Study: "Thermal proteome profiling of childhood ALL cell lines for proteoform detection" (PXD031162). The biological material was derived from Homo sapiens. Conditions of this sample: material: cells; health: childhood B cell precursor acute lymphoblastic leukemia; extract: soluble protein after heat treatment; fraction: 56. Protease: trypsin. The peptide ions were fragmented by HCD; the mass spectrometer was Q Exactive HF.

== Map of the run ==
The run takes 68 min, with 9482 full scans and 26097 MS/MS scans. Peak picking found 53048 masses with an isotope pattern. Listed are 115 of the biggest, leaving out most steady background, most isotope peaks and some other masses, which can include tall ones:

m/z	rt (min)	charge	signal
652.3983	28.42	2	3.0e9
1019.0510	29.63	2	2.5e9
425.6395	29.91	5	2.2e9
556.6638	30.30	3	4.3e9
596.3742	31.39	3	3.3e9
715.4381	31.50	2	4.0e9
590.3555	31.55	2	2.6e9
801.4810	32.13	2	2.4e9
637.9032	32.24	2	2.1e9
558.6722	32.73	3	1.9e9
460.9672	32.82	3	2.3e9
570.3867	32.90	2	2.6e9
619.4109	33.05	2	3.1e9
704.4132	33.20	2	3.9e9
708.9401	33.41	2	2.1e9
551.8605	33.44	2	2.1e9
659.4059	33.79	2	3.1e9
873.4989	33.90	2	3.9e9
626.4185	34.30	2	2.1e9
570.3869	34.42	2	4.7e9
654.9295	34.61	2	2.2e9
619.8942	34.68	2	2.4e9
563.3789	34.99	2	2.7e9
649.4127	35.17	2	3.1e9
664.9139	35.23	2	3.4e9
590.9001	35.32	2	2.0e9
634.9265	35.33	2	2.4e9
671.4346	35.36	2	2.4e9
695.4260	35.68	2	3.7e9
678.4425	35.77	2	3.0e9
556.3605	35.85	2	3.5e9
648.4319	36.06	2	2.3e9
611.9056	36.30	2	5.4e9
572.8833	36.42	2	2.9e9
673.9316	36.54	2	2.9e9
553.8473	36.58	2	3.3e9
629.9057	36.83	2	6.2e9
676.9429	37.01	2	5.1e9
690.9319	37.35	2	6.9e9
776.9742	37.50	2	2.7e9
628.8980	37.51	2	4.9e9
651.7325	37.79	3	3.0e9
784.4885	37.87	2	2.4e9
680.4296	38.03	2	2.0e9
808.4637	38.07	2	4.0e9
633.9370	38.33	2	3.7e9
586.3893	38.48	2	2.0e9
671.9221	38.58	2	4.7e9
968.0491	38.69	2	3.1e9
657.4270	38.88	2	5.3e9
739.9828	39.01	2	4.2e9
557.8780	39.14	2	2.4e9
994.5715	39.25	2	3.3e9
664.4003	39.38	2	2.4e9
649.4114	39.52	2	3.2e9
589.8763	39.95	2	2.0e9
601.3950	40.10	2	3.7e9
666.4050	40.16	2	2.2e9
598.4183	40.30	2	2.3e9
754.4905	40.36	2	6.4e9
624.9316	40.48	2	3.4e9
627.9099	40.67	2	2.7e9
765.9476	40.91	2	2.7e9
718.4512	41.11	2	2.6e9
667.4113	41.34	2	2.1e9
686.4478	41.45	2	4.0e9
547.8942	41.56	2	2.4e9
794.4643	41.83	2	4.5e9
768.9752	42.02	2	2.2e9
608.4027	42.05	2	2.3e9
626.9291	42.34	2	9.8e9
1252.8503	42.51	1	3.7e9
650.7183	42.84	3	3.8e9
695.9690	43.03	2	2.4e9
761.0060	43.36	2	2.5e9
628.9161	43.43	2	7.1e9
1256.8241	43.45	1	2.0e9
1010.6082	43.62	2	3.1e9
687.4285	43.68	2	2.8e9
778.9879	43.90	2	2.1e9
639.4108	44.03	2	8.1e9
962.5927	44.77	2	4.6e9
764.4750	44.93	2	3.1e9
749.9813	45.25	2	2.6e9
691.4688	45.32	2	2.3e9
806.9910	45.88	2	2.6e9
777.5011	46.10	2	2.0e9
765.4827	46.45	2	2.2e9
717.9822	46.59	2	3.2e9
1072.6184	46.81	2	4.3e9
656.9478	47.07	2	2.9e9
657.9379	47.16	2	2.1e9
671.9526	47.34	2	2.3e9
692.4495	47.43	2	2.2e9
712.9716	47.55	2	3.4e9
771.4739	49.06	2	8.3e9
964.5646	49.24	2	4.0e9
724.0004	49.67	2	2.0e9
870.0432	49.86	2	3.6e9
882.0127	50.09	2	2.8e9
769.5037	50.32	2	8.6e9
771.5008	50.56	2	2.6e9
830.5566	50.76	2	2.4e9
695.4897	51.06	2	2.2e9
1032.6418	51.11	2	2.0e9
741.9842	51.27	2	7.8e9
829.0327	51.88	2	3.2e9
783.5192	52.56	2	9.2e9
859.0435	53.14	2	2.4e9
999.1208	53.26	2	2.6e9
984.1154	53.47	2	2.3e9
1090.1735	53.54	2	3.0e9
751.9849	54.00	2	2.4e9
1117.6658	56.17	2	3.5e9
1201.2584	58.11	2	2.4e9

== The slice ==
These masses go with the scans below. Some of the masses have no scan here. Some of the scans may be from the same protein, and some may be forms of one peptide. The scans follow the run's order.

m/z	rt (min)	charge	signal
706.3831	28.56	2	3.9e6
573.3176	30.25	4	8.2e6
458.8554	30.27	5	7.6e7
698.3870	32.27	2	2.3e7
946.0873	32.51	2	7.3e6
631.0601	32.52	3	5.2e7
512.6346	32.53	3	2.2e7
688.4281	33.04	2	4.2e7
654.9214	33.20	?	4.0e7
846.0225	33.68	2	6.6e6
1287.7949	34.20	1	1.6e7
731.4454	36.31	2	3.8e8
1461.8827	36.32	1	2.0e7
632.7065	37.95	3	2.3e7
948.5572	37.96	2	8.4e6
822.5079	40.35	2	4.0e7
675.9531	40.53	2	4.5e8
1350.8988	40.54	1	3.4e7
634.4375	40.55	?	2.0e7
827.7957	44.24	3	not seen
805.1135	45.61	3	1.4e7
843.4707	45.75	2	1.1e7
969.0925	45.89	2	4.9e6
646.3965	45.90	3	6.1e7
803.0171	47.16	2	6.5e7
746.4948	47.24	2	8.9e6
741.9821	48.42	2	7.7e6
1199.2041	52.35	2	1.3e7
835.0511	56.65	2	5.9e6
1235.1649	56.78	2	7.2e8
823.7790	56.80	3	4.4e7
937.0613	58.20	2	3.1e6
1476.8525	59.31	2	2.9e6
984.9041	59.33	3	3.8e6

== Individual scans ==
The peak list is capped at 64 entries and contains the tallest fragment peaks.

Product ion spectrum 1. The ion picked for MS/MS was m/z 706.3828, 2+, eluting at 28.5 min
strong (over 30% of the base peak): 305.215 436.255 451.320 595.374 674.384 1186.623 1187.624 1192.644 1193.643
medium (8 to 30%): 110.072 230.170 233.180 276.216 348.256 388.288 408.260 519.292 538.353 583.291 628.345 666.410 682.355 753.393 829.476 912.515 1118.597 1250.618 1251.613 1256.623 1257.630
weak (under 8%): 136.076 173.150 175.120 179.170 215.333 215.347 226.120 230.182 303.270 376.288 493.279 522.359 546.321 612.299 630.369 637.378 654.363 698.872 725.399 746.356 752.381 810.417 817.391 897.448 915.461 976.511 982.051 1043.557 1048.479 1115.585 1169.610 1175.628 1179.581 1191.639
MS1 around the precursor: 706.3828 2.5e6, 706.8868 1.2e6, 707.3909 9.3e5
Ions assigned:
451.320	y1
538.353	y2
595.374	y3
666.410	y4
829.476	y5
976.511	y6
436.255	b1
583.291	b2
746.356	b3
817.391	b4
912.515	y6-64
519.292	b2-64
682.355	b3-64
753.393	b4-64
810.417	b5-64
897.448	b6-64
408.260	a1
674.384	precursor-64^2+
136.076	Y immonium
305.215	intact tag
Suggested sequence: (+304.21)-MM(+15.99)YAGSK(+304.21) - near certain
Protein: Glia maturation factor beta (GMFB, P60983) (or a close relative)

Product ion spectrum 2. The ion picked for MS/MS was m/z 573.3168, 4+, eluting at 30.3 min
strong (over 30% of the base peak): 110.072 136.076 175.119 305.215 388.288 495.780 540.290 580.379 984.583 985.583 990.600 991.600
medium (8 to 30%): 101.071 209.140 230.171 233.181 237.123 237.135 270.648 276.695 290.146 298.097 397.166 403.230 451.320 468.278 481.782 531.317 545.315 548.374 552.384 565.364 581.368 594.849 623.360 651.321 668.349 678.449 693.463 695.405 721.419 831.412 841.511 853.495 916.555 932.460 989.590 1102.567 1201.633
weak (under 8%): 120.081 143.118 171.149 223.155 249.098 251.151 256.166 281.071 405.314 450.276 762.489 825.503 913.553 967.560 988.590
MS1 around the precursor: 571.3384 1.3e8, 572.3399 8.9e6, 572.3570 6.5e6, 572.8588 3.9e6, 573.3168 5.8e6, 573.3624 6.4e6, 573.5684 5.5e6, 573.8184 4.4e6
Ions assigned:
175.119	y1
290.146	y2
403.230	y3
540.290	y4
270.648	y4^2+
668.349	y5
831.412	y6
932.460	y7
1102.567	y9
1201.633	y10
580.379	b2
693.463	b3
853.495	b4
495.780	b5^2+
545.315	b6^2+
594.849	b7^2+
623.360	b8^2+
651.321	y5-17
721.419	b10-18^2+
405.314	a1
552.384	a2
825.503	a4
209.140	internal HV-28
223.155	internal HI-28
237.135	internal HV
251.151	internal HI
256.166	internal VVG
298.097	internal C(+57.02)H
397.166	internal C(+57.02)HV
101.071	Q immonium
110.072	H immonium
120.081	F immonium
136.076	Y immonium
305.215	intact tag
Suggested sequence: K(+304.21)FIC(+57.02)HVVGITYQHIDR - very likely; or (+304.21)-KFIC(+57.02)HVVGITYQHIDR - long shot
The fragments leave the site open.
Protein: Eukaryotic translation initiation factor 3 subunit K (EIF3K, Q9UBQ5)

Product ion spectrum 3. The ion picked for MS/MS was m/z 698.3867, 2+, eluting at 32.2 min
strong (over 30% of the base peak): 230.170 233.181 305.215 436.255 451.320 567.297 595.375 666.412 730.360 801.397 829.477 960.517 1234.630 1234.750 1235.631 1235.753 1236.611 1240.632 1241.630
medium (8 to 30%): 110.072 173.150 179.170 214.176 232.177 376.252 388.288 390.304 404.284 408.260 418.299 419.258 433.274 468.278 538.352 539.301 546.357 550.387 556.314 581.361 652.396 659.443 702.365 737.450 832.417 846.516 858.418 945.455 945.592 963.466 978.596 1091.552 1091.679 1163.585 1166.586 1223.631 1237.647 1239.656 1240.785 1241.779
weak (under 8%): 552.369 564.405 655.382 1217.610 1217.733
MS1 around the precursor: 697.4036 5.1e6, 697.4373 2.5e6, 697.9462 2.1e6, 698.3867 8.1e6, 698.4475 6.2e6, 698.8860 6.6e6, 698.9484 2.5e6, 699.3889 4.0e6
Against scan 1, the neutral mass is about 15.99 Da lighter. The peaks in common include scan 1's b1, y1, y2, y3, y4 and y5. Shifted by that mass: scan 1's b2 to 567.297, b3 to 730.360, b4 to 801.397, y6 to 960.517.
Ions assigned:
451.320	y1
538.352	y2
595.375	y3
666.412	y4
829.477	y5
960.517	y6
436.255	b1
567.297	b2
730.360	b3
801.397	b4
858.418	b5
945.455	b6
408.260	a1
539.301	a2
702.365	a3
305.215	intact tag
Suggested sequence: (+304.21)-MMYAGSK(+304.21) - near certain
Protein: Glia maturation factor beta (GMFB, P60983) (or a close relative)

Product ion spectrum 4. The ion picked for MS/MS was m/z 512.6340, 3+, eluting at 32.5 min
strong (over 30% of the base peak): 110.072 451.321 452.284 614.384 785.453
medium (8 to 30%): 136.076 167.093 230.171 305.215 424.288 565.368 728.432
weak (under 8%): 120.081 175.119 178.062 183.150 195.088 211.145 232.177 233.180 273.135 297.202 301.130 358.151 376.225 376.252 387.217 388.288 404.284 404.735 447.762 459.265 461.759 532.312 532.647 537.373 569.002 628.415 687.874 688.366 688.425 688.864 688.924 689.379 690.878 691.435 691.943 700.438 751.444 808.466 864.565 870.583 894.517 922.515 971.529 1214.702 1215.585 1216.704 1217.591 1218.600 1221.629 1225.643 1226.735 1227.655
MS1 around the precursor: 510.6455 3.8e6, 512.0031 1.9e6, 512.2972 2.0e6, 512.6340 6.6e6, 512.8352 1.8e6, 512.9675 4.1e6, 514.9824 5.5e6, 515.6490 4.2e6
Ions assigned:
451.321	y1
614.384	y2
751.444	y3
376.225	y3^2+
808.466	y4
404.735	y4^2+
971.529	y5
452.284	b1
565.368	b2
728.432	b3
785.453	b4
922.515	b5
461.759	b5^2+
424.288	a1
537.373	a2
700.438	a3
894.517	a5
167.093	internal GH-28
195.088	internal GH
273.135	internal HY-28
301.130	internal HY
358.151	internal YGH
110.072	H immonium
120.081	F immonium
136.076	Y immonium
305.215	intact tag
Suggested sequence: (+304.21)-FIYGHYK(+304.21) - near certain
Protein: Acyl-CoA-binding protein (DBI, P07108)

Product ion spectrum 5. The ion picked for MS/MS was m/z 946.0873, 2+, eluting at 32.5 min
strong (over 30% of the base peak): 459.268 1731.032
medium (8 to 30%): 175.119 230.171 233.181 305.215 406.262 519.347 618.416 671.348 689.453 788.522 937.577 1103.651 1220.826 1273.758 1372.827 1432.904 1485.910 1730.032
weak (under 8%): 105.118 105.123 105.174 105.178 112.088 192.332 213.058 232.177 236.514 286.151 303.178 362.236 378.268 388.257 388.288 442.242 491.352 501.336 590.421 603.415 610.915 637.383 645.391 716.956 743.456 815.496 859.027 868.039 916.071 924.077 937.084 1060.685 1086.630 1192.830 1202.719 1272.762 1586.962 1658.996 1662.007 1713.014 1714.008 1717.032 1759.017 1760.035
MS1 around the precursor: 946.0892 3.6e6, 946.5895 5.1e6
Ions assigned:
175.119	y1
303.178	y2
459.268	y4
671.348	y6
1103.651	y7
1202.719	y8
1273.758	y9
637.383	y9^2+
1372.827	y10
1485.910	y11
743.456	y11^2+
406.262	b1
519.347	b2
618.416	b3
689.453	b4
788.522	b5
1220.826	b6
610.915	b6^2+
1432.904	b8
716.956	b8^2+
859.027	b11^2+
286.151	y2-17
442.242	y4-17
1086.630	y7-17
501.336	b2-18
378.268	a1
491.352	a2
590.421	a3
1192.830	a6
937.084	precursor-18^2+
937.577	precursor-17^2+
603.415	internal AVK(+304.21)
645.391	internal K(+304.21)PD
112.088	R-17 immonium
305.215	intact tag
Suggested sequence: (+304.21)-TLVAVK(+304.21)PDGVQR - near certain
Protein: Nucleoside diphosphate kinase, mitochondrial (NME4, O00746)

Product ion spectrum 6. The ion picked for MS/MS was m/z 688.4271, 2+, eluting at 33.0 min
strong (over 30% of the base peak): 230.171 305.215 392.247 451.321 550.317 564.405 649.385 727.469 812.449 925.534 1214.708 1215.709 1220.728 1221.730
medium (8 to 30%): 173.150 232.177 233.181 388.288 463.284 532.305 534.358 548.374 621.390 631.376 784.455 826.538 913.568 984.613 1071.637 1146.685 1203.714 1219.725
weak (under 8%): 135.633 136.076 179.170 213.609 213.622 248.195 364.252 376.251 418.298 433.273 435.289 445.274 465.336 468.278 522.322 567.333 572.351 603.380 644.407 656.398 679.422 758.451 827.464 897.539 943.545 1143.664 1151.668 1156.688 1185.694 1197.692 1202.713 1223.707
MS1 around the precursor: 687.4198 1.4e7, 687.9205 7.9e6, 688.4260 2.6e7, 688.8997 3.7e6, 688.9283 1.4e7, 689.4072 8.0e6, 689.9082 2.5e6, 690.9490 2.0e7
Ions assigned:
451.321	y1
564.405	y2
727.469	y3
826.538	y4
913.568	y5
984.613	y6
392.247	b1
463.284	b2
550.317	b3
649.385	b4
812.449	b5
925.534	b6
445.274	b2-18
532.305	b3-18
631.376	b4-18
364.252	a1
435.289	a2
522.322	a3
621.390	a4
784.455	a5
897.539	a6
679.422	precursor-18^2+
136.076	Y immonium
305.215	intact tag
Suggested sequence: (+304.21)-SASVYIK(+304.21) - near certain
Protein: Cullin-3 (CUL3, Q13618)

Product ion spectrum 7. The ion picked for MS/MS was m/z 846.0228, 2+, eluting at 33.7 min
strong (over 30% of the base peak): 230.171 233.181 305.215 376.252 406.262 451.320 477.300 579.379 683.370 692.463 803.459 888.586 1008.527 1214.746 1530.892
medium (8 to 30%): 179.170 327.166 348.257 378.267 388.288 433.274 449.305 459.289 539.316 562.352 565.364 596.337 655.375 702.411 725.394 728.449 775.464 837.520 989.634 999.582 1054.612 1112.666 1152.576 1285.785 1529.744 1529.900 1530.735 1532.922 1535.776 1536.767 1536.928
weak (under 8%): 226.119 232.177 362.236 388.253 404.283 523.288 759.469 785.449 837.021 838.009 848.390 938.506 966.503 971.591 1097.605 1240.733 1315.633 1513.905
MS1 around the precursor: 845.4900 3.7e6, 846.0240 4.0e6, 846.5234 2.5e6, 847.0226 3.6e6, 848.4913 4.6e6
Ions assigned:
451.320	y1
579.379	y2
692.463	y3
888.586	y5
989.634	y6
1214.746	y8
1285.785	y9
406.262	b1
477.300	b2
702.411	b4
803.459	b5
999.582	b7
1112.666	b8
1240.733	b9
562.352	y2-17
459.289	b2-18
785.449	b5-18
378.267	a1
449.305	a2
775.464	a5
971.591	a7
837.021	precursor-18^2+
226.119	internal PQ
327.166	internal PQT
523.288	internal PQTPV
305.215	intact tag
837.520	precursor-18^2+ isotope
Suggested sequence: (+304.21)-TAPQTPVLQK(+304.21) - near certain
Protein: Myosin light chain kinase, smooth muscle (MYLK, Q15746)
Likely interfering peptide: (+304.21)-AYGSPWC(+57.02)NK(+304.21) (2+, m/z 845.95): b2 539.316, y2 565.364, b3 596.337, b4 683.370, y3 725.394, b6 966.503, y5 1008.527, y7 1152.576

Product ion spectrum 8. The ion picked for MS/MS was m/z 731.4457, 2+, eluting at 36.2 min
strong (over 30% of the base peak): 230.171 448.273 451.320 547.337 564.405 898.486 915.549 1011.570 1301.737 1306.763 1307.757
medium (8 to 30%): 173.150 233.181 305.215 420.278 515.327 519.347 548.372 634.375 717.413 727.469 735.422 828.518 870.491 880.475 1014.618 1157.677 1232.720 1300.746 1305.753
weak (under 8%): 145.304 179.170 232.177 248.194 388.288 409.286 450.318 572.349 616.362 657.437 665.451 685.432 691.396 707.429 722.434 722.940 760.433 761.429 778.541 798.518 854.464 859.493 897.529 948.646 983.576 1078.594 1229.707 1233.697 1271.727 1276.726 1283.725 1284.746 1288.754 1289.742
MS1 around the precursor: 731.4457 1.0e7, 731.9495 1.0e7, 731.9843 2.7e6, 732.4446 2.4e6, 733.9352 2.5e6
Ions assigned:
451.320	y1
564.405	y2
727.469	y3
828.518	y4
915.549	y5
1014.618	y6
448.273	b1
547.337	b2
634.375	b3
735.422	b4
898.486	b5
1011.570	b6
616.362	b3-18
717.413	b4-18
880.475	b5-18
420.278	a1
519.347	a2
707.429	a4
870.491	a5
983.576	a6
722.434	precursor-18^2+
305.215	intact tag
722.940	precursor-18^2+ isotope
Suggested sequence: (+304.21)-E(+14.02)VSTYIK(+304.21) - very likely
Protein: Elongation factor 1-alpha 1 (EEF1A1, P68104) (or a close relative)

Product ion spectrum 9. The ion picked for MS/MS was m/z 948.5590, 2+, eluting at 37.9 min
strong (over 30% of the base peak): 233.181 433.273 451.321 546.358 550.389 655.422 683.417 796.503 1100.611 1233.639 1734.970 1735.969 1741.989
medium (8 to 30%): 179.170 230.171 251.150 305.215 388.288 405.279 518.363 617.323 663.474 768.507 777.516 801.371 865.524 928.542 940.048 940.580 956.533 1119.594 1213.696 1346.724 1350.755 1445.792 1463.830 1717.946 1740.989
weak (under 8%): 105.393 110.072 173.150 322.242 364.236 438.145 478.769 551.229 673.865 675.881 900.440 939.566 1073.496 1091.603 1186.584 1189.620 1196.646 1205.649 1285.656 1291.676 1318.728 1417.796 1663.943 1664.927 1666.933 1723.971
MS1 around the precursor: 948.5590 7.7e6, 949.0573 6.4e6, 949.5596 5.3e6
Ions assigned:
451.321	y1
550.389	y2
663.474	y3
777.516	y4
940.580	y5
1100.611	y6
1213.696	y7
1350.755	y8
675.881	y8^2+
1463.830	y9
433.273	b1
546.358	b2
683.417	b3
796.503	b4
956.533	b5
478.769	b5^2+
1119.594	b6
1233.639	b7
617.323	b7^2+
1346.724	b8
673.865	b8^2+
1445.792	b9
405.279	a1
518.363	a2
655.422	a3
768.507	a4
928.542	a5
1091.603	a6
1205.649	a7
1318.728	a8
1417.796	a9
940.048	precursor-17^2+
251.150	internal LH
364.236	internal LHL
438.145	internal C(+57.02)YN
551.229	internal LC(+57.02)YN
110.072	H immonium
305.215	intact tag
Suggested sequence: (+304.21)-QLHLC(+57.02)YNIVK(+304.21) - near certain
Protein: Peptide-N(4)-(N-acetyl-beta-glucosaminyl)asparagine amidase (NGLY1, Q96IV0)

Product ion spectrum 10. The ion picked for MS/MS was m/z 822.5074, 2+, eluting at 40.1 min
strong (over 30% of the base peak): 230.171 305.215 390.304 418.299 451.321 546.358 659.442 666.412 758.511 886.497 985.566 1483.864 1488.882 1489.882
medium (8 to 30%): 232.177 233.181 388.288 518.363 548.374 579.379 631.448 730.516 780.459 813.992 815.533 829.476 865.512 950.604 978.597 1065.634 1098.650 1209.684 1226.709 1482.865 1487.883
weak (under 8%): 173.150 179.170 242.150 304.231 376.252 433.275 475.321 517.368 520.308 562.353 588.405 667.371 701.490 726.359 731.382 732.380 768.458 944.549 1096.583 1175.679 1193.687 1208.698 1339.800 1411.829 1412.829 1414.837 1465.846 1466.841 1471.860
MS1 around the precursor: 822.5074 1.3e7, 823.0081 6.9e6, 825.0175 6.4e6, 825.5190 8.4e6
Ions assigned:
451.321	y1
579.379	y2
666.412	y3
829.476	y4
886.497	y5
985.566	y6
1098.650	y7
1226.709	y8
418.299	b1
546.358	b2
659.442	b3
758.511	b4
815.533	b5
978.597	b6
1065.634	b7
1193.687	b8
562.353	y2-17
1208.698	y8-18
1209.684	y8-17
1175.679	b8-18
390.304	a1
518.363	a2
631.448	a3
730.516	a4
950.604	a6
813.992	precursor-17^2+
242.150	internal QL
305.215	intact tag
Suggested sequence: (+304.21)-IQLVGYSQK(+304.21) - near certain
Protein: Integrator complex subunit 9 (INTS9, Q9NV88)

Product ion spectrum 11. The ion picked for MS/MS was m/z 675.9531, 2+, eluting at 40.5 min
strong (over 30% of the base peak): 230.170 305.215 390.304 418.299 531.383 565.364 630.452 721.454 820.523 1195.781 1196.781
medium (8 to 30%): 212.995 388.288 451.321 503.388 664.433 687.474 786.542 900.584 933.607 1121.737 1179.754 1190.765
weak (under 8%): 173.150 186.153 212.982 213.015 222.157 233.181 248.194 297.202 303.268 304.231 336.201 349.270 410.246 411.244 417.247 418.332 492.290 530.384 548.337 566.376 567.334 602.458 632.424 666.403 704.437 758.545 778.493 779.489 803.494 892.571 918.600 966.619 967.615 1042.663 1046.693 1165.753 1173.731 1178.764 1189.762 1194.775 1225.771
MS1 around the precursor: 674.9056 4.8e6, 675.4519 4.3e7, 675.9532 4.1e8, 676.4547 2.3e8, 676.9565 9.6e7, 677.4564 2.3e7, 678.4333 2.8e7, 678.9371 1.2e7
Ions assigned:
451.321	y1
565.364	y2
664.433	y3
721.454	y4
820.523	y5
933.607	y6
418.299	b1
531.383	b2
630.452	b3
687.474	b4
786.542	b5
900.584	b6
548.337	y2-17
803.494	y5-17
390.304	a1
503.388	a2
602.458	a3
758.545	a5
305.215	intact tag
Suggested sequence: (+304.21)-LIVGVNK(+304.21) - very likely; or (+304.21)-ILVGVNK(+304.21) - long shot
The sequence fits with Ile and with Leu.
Protein: Elongation factor 1-alpha 1 (EEF1A1, P68104) (or a close relative)

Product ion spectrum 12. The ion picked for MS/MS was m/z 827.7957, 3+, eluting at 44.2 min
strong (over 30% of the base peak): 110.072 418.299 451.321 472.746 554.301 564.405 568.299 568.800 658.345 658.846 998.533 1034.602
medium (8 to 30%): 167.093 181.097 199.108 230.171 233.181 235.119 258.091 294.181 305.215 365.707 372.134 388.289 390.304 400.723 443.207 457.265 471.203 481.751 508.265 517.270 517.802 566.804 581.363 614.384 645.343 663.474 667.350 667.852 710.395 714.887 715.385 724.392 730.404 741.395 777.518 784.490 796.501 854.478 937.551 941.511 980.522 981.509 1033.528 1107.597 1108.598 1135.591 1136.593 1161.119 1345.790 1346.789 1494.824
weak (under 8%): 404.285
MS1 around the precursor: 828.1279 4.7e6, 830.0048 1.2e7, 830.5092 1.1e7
Ions assigned:
451.321	y1
564.405	y2
663.474	y3
777.518	y4
937.551	y5
1034.602	y6
517.802	y6^2+
1345.790	y9
418.299	b1
581.363	b2
741.395	b3
854.478	b4
941.511	b5
998.533	b6
1135.591	b7
568.299	b7^2+
667.350	b9^2+
980.522	b6-18
658.345	b9-18^2+
714.887	b10-18^2+
390.304	a1
1107.597	a7
181.097	internal PT-18
199.108	internal PT
235.119	internal HP
258.091	internal PC(+57.02)
372.134	internal PC(+57.02)N
471.203	internal PC(+57.02)NV
110.072	H immonium
305.215	intact tag
568.800	b7^2+ isotope
658.846	b9-18^2+ isotope
667.852	b9^2+ isotope
715.385	b10-18^2+ isotope
1108.598	a7 isotope
1136.593	b7 isotope
1346.789	y9 isotope
Suggested sequence: (+304.21)-LYC(+57.02)LSGHPTLPC(+57.02)NVLK(+304.21) picked at isotope +1 - near certain
Protein: Integrator complex subunit 9 (INTS9, Q9NV88)

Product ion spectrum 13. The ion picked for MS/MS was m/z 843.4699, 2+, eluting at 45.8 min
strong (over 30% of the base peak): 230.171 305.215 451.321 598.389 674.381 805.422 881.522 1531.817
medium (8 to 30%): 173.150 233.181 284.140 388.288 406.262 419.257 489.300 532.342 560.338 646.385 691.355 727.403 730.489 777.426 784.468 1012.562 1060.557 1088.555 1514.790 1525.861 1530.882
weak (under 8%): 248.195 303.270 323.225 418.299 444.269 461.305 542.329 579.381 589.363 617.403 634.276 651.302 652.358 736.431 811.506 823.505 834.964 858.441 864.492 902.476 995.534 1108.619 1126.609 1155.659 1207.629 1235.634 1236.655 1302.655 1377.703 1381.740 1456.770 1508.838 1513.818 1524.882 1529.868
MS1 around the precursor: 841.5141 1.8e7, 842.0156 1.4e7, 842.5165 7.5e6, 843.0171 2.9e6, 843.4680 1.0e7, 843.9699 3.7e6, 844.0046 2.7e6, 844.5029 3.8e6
Ions assigned:
451.321	y1
598.389	y2
784.468	y3
881.522	y4
1012.562	y5
1126.609	y6
489.300	b2
560.338	b3
674.381	b4
805.422	b5
902.476	b6
1088.555	b7
1235.634	b8
864.492	y4-17
995.534	y5-17
542.329	b3-18
461.305	a2
532.342	a3
646.385	a4
777.426	a5
1060.557	a7
1207.629	a8
834.964	precursor-17^2+
284.140	internal PW
305.215	intact tag
Suggested sequence: (+304.21)-PSANMPWFK(+304.21) - near certain
Protein: Elongation factor 1-alpha 1 (EEF1A1, P68104) (or a close relative)

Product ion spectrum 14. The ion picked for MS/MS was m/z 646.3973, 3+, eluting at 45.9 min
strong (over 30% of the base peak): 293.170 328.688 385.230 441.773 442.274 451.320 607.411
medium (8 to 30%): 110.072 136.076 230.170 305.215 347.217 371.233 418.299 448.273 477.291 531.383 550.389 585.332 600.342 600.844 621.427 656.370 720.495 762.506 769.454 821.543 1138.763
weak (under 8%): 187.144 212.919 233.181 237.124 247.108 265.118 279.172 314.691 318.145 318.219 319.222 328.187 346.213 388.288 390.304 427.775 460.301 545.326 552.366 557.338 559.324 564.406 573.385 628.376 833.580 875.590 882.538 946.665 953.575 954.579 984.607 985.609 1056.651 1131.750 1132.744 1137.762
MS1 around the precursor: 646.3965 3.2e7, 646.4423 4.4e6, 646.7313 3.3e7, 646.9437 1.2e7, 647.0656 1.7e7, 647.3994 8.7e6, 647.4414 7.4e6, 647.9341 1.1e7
Ions assigned:
451.320	y1
550.389	y2
607.411	y3
720.495	y4
821.543	y5
984.607	y6
448.273	b1
585.332	b2
293.170	b2^2+
656.370	b3
328.688	b3^2+
769.454	b4
385.230	b4^2+
882.538	b5
441.773	b5^2+
953.575	b6
477.291	b6^2+
600.342	b8-18^2+
557.338	a2
628.376	a3
237.124	internal YT-28
247.108	internal YT-18
265.118	internal YT
110.072	H immonium
136.076	Y immonium
305.215	intact tag
954.579	b6 isotope
985.609	y6 isotope
Suggested sequence: (+304.21)-E(+14.02)HALLAYTLGVK(+304.21) - very likely
Protein: Elongation factor 1-alpha 1 (EEF1A1, P68104) (or a close relative)

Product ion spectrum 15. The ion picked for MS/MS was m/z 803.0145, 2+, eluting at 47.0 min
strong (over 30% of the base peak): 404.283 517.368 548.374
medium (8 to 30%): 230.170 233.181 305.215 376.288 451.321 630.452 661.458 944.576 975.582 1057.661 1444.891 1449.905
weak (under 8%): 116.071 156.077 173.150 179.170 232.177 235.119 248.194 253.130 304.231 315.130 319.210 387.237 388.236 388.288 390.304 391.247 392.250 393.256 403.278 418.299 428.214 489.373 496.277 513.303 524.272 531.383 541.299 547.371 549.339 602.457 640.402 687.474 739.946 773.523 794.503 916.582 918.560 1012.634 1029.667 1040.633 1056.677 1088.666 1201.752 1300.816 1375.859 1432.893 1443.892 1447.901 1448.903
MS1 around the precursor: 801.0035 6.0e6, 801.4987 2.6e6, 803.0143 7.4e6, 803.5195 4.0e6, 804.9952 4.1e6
Ions assigned:
451.321	y1
548.374	y2
661.458	y3
918.560	y5
975.582	y6
1088.666	y7
1201.752	y8
404.283	b1
517.368	b2
630.452	b3
687.474	b4
944.576	b6
1057.661	b7
1040.633	b7-17
376.288	a1
489.373	a2
602.457	a3
916.582	a6
1029.667	a7
794.503	precursor-17^2+
315.130	internal GNE(+14.02)
428.214	internal LGNE(+14.02)
305.215	intact tag
Suggested sequence: (+304.21)-VILGNE(+14.02)LPK(+304.21) - very likely
Protein: Proteasome subunit beta type-9 (PSMB9, P28065)

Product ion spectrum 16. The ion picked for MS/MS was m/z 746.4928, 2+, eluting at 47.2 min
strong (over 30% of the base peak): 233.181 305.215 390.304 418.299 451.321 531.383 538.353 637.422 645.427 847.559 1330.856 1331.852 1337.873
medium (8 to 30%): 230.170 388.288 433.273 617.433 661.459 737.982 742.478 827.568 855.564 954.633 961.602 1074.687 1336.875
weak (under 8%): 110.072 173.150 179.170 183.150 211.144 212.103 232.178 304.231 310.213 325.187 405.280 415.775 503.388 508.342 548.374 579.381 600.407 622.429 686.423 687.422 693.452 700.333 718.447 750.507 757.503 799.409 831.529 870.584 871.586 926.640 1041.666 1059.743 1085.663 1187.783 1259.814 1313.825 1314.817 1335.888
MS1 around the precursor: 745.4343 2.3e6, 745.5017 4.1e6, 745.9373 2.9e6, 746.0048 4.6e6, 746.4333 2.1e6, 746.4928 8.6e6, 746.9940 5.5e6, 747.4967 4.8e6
Ions assigned:
451.321	y1
538.353	y2
637.422	y3
750.507	y4
847.559	y5
961.602	y6
1074.687	y7
418.299	b1
531.383	b2
645.427	b3
742.478	b4
855.564	b5
954.633	b6
1041.666	b7
390.304	a1
503.388	a2
617.433	a3
827.568	a5
926.640	a6
737.982	precursor-17^2+
183.150	internal PL-28
211.144	internal PL
212.103	internal NP
310.213	internal PLV
325.187	internal LNP
305.215	intact tag
Suggested sequence: (+304.21)-LLNPLVSK(+304.21) - toss-up; or (+304.21)-ILNPLVSK(+304.21) - toss-up
The sequence fits with Ile and with Leu.
Protein: Nucleolar protein 10 (NOL10, Q9BSC4) (or a close relative)

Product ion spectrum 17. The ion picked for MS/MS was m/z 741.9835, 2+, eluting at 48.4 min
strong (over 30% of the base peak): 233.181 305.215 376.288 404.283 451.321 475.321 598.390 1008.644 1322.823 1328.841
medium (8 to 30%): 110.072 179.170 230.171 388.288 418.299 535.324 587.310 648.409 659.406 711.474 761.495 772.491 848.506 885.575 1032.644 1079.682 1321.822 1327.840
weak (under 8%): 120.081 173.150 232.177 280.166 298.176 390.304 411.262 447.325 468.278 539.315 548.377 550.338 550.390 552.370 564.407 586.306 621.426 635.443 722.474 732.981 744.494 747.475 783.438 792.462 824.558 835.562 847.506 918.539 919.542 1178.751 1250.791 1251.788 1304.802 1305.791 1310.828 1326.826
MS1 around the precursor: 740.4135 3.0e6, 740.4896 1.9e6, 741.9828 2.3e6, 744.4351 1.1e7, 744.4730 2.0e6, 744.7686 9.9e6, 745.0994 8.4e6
Ions assigned:
451.321	y1
550.390	y2
621.426	y3
722.474	y4
835.562	y5
1079.682	y7
404.283	b1
535.324	b2
648.409	b3
761.495	b4
1032.644	b7
376.288	a1
732.981	precursor-18^2+
305.215	intact tag
Suggested sequence: (+304.21)-VMILTAVK(+304.21) - near certain
Protein: E3 ubiquitin-protein ligase SHPRH (SHPRH, Q149N8)

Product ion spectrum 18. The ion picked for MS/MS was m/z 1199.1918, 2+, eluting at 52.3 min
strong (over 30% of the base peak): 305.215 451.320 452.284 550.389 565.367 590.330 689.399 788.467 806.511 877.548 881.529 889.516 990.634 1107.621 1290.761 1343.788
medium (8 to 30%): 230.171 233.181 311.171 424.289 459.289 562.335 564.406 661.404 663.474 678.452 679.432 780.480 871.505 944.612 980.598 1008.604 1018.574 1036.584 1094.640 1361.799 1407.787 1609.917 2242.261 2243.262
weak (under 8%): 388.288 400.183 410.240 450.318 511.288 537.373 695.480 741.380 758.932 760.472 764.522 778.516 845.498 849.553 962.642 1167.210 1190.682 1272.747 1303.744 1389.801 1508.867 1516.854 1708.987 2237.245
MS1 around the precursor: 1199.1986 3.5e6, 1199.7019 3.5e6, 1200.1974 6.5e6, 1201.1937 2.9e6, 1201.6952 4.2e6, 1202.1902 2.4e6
Ions assigned:
451.320	y1
550.389	y2
679.432	y3
780.480	y4
881.529	y5
980.598	y6
1094.640	y7
1290.761	y9
1361.799	y10
1508.867	y11
1609.917	y12
1708.987	y13
459.289	b2
590.330	b3
689.399	b4
788.467	b5
889.516	b6
1036.584	b7
1107.621	b8
1303.744	b10
1516.854	b12
1272.747	y9-18
1343.788	y10-18
871.505	b6-18
1018.574	b7-18
562.335	a3
661.404	a4
760.472	a5
1190.682	precursor-17^2+
311.171	internal PVN
410.240	internal PVNV
511.288	internal PVNVT
305.215	intact tag
Suggested sequence: (+304.21)-PGMVVTFAPVNVTTEVK(+304.21) - near certain
Protein: Elongation factor 1-alpha 1 (EEF1A1, P68104) (or a close relative)

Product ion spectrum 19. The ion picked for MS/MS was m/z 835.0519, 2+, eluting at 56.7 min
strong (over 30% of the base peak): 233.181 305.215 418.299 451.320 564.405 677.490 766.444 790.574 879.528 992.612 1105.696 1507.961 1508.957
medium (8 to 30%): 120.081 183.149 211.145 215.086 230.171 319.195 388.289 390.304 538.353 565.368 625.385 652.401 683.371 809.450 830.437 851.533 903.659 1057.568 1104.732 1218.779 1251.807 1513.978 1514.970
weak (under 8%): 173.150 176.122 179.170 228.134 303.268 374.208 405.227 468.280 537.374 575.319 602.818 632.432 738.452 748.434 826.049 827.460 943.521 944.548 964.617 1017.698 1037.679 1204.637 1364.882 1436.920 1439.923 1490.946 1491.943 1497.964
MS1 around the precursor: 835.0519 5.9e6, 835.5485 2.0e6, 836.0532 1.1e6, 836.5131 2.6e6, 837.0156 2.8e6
Ions assigned:
451.320	y1
564.405	y2
677.490	y3
790.574	y4
903.659	y5
1017.698	y6
1104.732	y7
1251.807	y8
418.299	b1
565.368	b2
652.401	b3
766.444	b4
879.528	b5
992.612	b6
1105.696	b7
1218.779	b8
748.434	b4-18
390.304	a1
537.374	a2
738.452	a4
851.533	a5
964.617	a6
826.049	precursor-18^2+
228.134	internal NI
120.081	F immonium
305.215	intact tag
Suggested sequence: (+304.21)-LFSNILILK(+304.21) - near certain
Protein: Zinc finger homeobox protein 3 (ZFHX3, Q15911)

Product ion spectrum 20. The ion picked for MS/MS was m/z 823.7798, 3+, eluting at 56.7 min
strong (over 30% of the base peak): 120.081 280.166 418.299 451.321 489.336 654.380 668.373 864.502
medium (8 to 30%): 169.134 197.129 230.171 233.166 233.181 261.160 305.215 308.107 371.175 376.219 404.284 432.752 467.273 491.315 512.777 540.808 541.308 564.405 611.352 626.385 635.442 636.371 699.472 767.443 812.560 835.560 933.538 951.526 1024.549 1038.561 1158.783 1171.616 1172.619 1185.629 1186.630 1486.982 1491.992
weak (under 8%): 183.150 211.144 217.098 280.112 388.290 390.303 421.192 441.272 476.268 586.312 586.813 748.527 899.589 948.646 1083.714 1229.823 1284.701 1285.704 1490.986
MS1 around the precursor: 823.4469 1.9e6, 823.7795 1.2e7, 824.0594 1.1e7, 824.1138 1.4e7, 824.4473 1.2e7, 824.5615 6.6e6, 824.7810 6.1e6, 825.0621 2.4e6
Ions assigned:
451.321	y1
611.352	y2
668.373	y3
767.443	y4
432.752	y5^2+
951.526	y6
476.268	y6^2+
1038.561	y7
1185.629	y8
404.284	b1
491.315	b2
654.380	b3
1024.549	b6
1171.616	b7
1284.701	b8
636.371	b3-18
626.385	a3
169.134	internal PV-28
183.150	internal PL-28
197.129	internal PV
211.144	internal PL
233.166	internal FI-28
261.160	internal FI
280.112	internal C(+57.02)F-28
308.107	internal C(+57.02)F
371.175	internal PLC(+57.02)
421.192	internal LC(+57.02)F
120.081	F immonium
305.215	intact tag
1172.619	b7 isotope
1186.630	y8 isotope
1285.704	b8 isotope
Suggested sequence: (+304.21)-VSYPLC(+57.02)FIFSSPVGC(+57.02)K(+304.21) - near certain
Protein: Glia maturation factor beta (GMFB, P60983) (or a close relative)

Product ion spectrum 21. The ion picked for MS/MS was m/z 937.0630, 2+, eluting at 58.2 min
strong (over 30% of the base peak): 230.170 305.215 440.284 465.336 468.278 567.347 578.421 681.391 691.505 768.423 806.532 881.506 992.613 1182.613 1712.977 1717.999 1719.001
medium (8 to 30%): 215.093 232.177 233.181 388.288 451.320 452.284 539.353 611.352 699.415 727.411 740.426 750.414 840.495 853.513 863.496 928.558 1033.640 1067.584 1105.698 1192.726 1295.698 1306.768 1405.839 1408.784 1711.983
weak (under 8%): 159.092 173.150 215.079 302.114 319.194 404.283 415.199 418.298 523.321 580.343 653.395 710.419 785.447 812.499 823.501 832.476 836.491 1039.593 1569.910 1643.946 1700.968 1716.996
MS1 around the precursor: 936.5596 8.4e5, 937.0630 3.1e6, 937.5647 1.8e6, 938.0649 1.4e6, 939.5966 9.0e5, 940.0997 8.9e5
Ions assigned: nothing assigned
Suggested sequence: unassigned

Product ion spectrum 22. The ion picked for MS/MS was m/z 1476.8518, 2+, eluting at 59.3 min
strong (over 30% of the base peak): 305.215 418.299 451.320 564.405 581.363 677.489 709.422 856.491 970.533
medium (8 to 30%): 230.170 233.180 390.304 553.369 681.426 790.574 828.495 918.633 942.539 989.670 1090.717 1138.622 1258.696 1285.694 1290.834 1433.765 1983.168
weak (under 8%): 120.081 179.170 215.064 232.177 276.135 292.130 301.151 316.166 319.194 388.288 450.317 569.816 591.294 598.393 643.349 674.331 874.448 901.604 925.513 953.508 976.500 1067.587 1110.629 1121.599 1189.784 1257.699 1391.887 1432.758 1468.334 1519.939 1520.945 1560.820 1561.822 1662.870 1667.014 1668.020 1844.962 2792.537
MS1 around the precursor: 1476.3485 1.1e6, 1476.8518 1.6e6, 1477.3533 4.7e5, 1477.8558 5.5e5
Ions assigned:
451.320	y1
564.405	y2
677.489	y3
790.574	y4
918.633	y5
989.670	y6
1090.717	y7
1189.784	y8
1290.834	y9
1391.887	y10
1519.939	y11
1667.014	y12
418.299	b1
581.363	b2
709.422	b3
856.491	b4
970.533	b5
1067.587	b6
1138.622	b7
1285.694	b8
1432.758	b9
1560.820	b10
901.604	y5-17
1258.696	y19-18^2+
953.508	b5-17
1121.599	b7-17
1844.962	b13-17
390.304	a1
553.369	a2
681.426	a3
828.495	a4
942.539	a5
1110.629	a7
1257.699	a8
276.135	internal QF
292.130	internal YQ
301.151	internal TAQ
316.166	internal PAF
591.294	internal PAFFQ
120.081	F immonium
305.215	intact tag
1433.765	b9 isotope
1520.945	y11 isotope
1561.822	b10 isotope
1668.020	y12 isotope
Suggested sequence: (+304.21)-LYQFNPAFFQTTVTAQILLK(+304.21) picked at isotope +1 - near certain
Protein: Eukaryotic translation initiation factor 3 subunit K (EIF3K, Q9UBQ5)

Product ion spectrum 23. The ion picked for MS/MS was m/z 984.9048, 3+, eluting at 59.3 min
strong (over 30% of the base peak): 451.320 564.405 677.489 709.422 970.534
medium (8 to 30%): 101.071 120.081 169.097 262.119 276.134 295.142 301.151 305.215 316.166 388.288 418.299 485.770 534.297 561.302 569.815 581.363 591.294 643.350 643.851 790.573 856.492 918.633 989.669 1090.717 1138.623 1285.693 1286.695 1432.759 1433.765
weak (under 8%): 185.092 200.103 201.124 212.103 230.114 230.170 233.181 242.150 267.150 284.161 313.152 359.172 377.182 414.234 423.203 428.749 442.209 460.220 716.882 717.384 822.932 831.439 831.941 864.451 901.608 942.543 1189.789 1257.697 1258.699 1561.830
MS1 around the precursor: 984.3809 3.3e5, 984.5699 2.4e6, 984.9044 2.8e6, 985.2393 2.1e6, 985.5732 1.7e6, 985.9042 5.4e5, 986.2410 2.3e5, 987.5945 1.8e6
Ions assigned:
451.320	y1
564.405	y2
677.489	y3
790.573	y4
918.633	y5
989.669	y6
1090.717	y7
1189.789	y8
418.299	b1
581.363	b2
709.422	b3
856.492	b4
970.534	b5
1138.623	b7
1285.693	b8
1432.759	b9
901.608	y5-17
1258.699	y19-18^2+
942.543	a5
1257.697	a8
169.097	internal PA
200.103	internal AQ
201.124	internal TV
212.103	internal NP
230.114	internal QT
242.150	internal QI
262.119	internal FN
267.150	internal FF-28
276.134	internal QF
295.142	internal FF
301.151	internal TAQ
316.166	internal PAF
359.172	internal FNP
377.182	internal FQT
414.234	internal TAQI
423.203	internal FFQ
591.294	internal PAFFQ
101.071	Q immonium
120.081	F immonium
305.215	intact tag
1286.695	b8 isotope
1433.765	b9 isotope
Suggested sequence: (+304.21)-LYQFNPAFFQTTVTAQILLK(+304.21) picked at isotope +1 - near certain
Protein: Eukaryotic translation initiation factor 3 subunit K (EIF3K, Q9UBQ5)

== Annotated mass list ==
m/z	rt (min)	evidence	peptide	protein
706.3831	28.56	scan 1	(+304.21)-MM(+15.99)YAGSK(+304.21)	GMFB (or a close relative)
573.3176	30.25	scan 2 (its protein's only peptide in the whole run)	K(+304.21)FIC(+57.02)HVVGITYQHIDR (site uncertain)	EIF3K (rests on one peptide)
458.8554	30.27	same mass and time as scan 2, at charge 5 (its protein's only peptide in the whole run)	K(+304.21)FIC(+57.02)HVVGITYQHIDR (site uncertain)	EIF3K (rests on one peptide)
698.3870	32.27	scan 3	(+304.21)-MMYAGSK(+304.21)	GMFB (or a close relative)
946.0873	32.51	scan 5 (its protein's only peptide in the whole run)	(+304.21)-TLVAVK(+304.21)PDGVQR	NME4 (rests on one peptide)
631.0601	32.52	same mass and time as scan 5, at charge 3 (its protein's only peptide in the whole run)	(+304.21)-TLVAVK(+304.21)PDGVQR	NME4 (rests on one peptide)
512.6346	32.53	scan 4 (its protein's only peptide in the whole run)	(+304.21)-FIYGHYK(+304.21)	DBI (rests on one peptide)
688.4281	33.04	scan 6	(+304.21)-SASVYIK(+304.21)	CUL3
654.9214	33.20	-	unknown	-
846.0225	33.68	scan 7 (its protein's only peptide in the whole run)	(+304.21)-TAPQTPVLQK(+304.21)	MYLK (rests on one peptide)
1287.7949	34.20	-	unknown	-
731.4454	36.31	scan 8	(+304.21)-E(+14.02)VSTYIK(+304.21)	EEF1A1 (or a close relative)
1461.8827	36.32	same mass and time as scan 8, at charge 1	(+304.21)-E(+14.02)VSTYIK(+304.21)	EEF1A1 (or a close relative)
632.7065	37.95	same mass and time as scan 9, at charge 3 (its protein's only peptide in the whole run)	(+304.21)-QLHLC(+57.02)YNIVK(+304.21)	NGLY1 (rests on one peptide)
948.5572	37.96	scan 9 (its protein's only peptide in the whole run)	(+304.21)-QLHLC(+57.02)YNIVK(+304.21)	NGLY1 (rests on one peptide)
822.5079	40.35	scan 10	(+304.21)-IQLVGYSQK(+304.21)	INTS9
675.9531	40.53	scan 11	(+304.21)-LIVGVNK(+304.21)	EEF1A1 (or a close relative)
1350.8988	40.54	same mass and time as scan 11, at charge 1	(+304.21)-LIVGVNK(+304.21)	EEF1A1 (or a close relative)
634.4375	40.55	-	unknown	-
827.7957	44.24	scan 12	(+304.21)-LYC(+57.02)LSGHPTLPC(+57.02)NVLK(+304.21) picked at isotope +1	INTS9
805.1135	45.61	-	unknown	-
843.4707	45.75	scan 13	(+304.21)-PSANMPWFK(+304.21)	EEF1A1 (or a close relative)
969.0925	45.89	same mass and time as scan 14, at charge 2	(+304.21)-E(+14.02)HALLAYTLGVK(+304.21)	EEF1A1 (or a close relative)
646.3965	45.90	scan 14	(+304.21)-E(+14.02)HALLAYTLGVK(+304.21)	EEF1A1 (or a close relative)
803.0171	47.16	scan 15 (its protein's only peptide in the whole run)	(+304.21)-VILGNE(+14.02)LPK(+304.21)	PSMB9 (rests on one peptide)
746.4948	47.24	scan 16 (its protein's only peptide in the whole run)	(+304.21)-LLNPLVSK(+304.21) (I or L uncertain)	NOL10 (or a close relative) (rests on one peptide)
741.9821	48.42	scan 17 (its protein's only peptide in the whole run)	(+304.21)-VMILTAVK(+304.21)	SHPRH (rests on one peptide)
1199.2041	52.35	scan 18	(+304.21)-PGMVVTFAPVNVTTEVK(+304.21)	EEF1A1 (or a close relative)
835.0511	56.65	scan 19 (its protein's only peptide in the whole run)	(+304.21)-LFSNILILK(+304.21)	ZFHX3 (rests on one peptide)
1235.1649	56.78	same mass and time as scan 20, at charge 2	(+304.21)-VSYPLC(+57.02)FIFSSPVGC(+57.02)K(+304.21)	GMFB (or a close relative)
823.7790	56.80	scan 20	(+304.21)-VSYPLC(+57.02)FIFSSPVGC(+57.02)K(+304.21)	GMFB (or a close relative)
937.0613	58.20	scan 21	unknown	-
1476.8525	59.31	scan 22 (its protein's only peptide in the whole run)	(+304.21)-LYQFNPAFFQTTVTAQILLK(+304.21) picked at isotope +1	EIF3K (rests on one peptide)
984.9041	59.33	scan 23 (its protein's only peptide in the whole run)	(+304.21)-LYQFNPAFFQTTVTAQILLK(+304.21) picked at isotope +1	EIF3K (rests on one peptide)

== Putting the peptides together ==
- Scans 1, 3 and 20: 2 peptides of Glia maturation factor beta (GMFB, P60983). These scans cover residues 82-97 and 102-108 of its 142 residues. Each could also come from a close relative.
- Scans 2, 22 and 23: 2 peptides of Eukaryotic translation initiation factor 3 subunit K (EIF3K, Q9UBQ5). These scans cover residues 53-72 and 140-155 of its 218 residues.
- Scans 8, 11, 13, 14 and 18: 5 peptides of Elongation factor 1-alpha 1 (EEF1A1, P68104). These scans cover residues 135-146, 148-154, 173-179, 204-212 and 274-290 of its 462 residues. Each could also come from a close relative.
- Scans 10 and 12: 2 peptides of Integrator complex subunit 9 (INTS9, Q9NV88). These scans cover residues 3-18 and 194-202 of its 658 residues.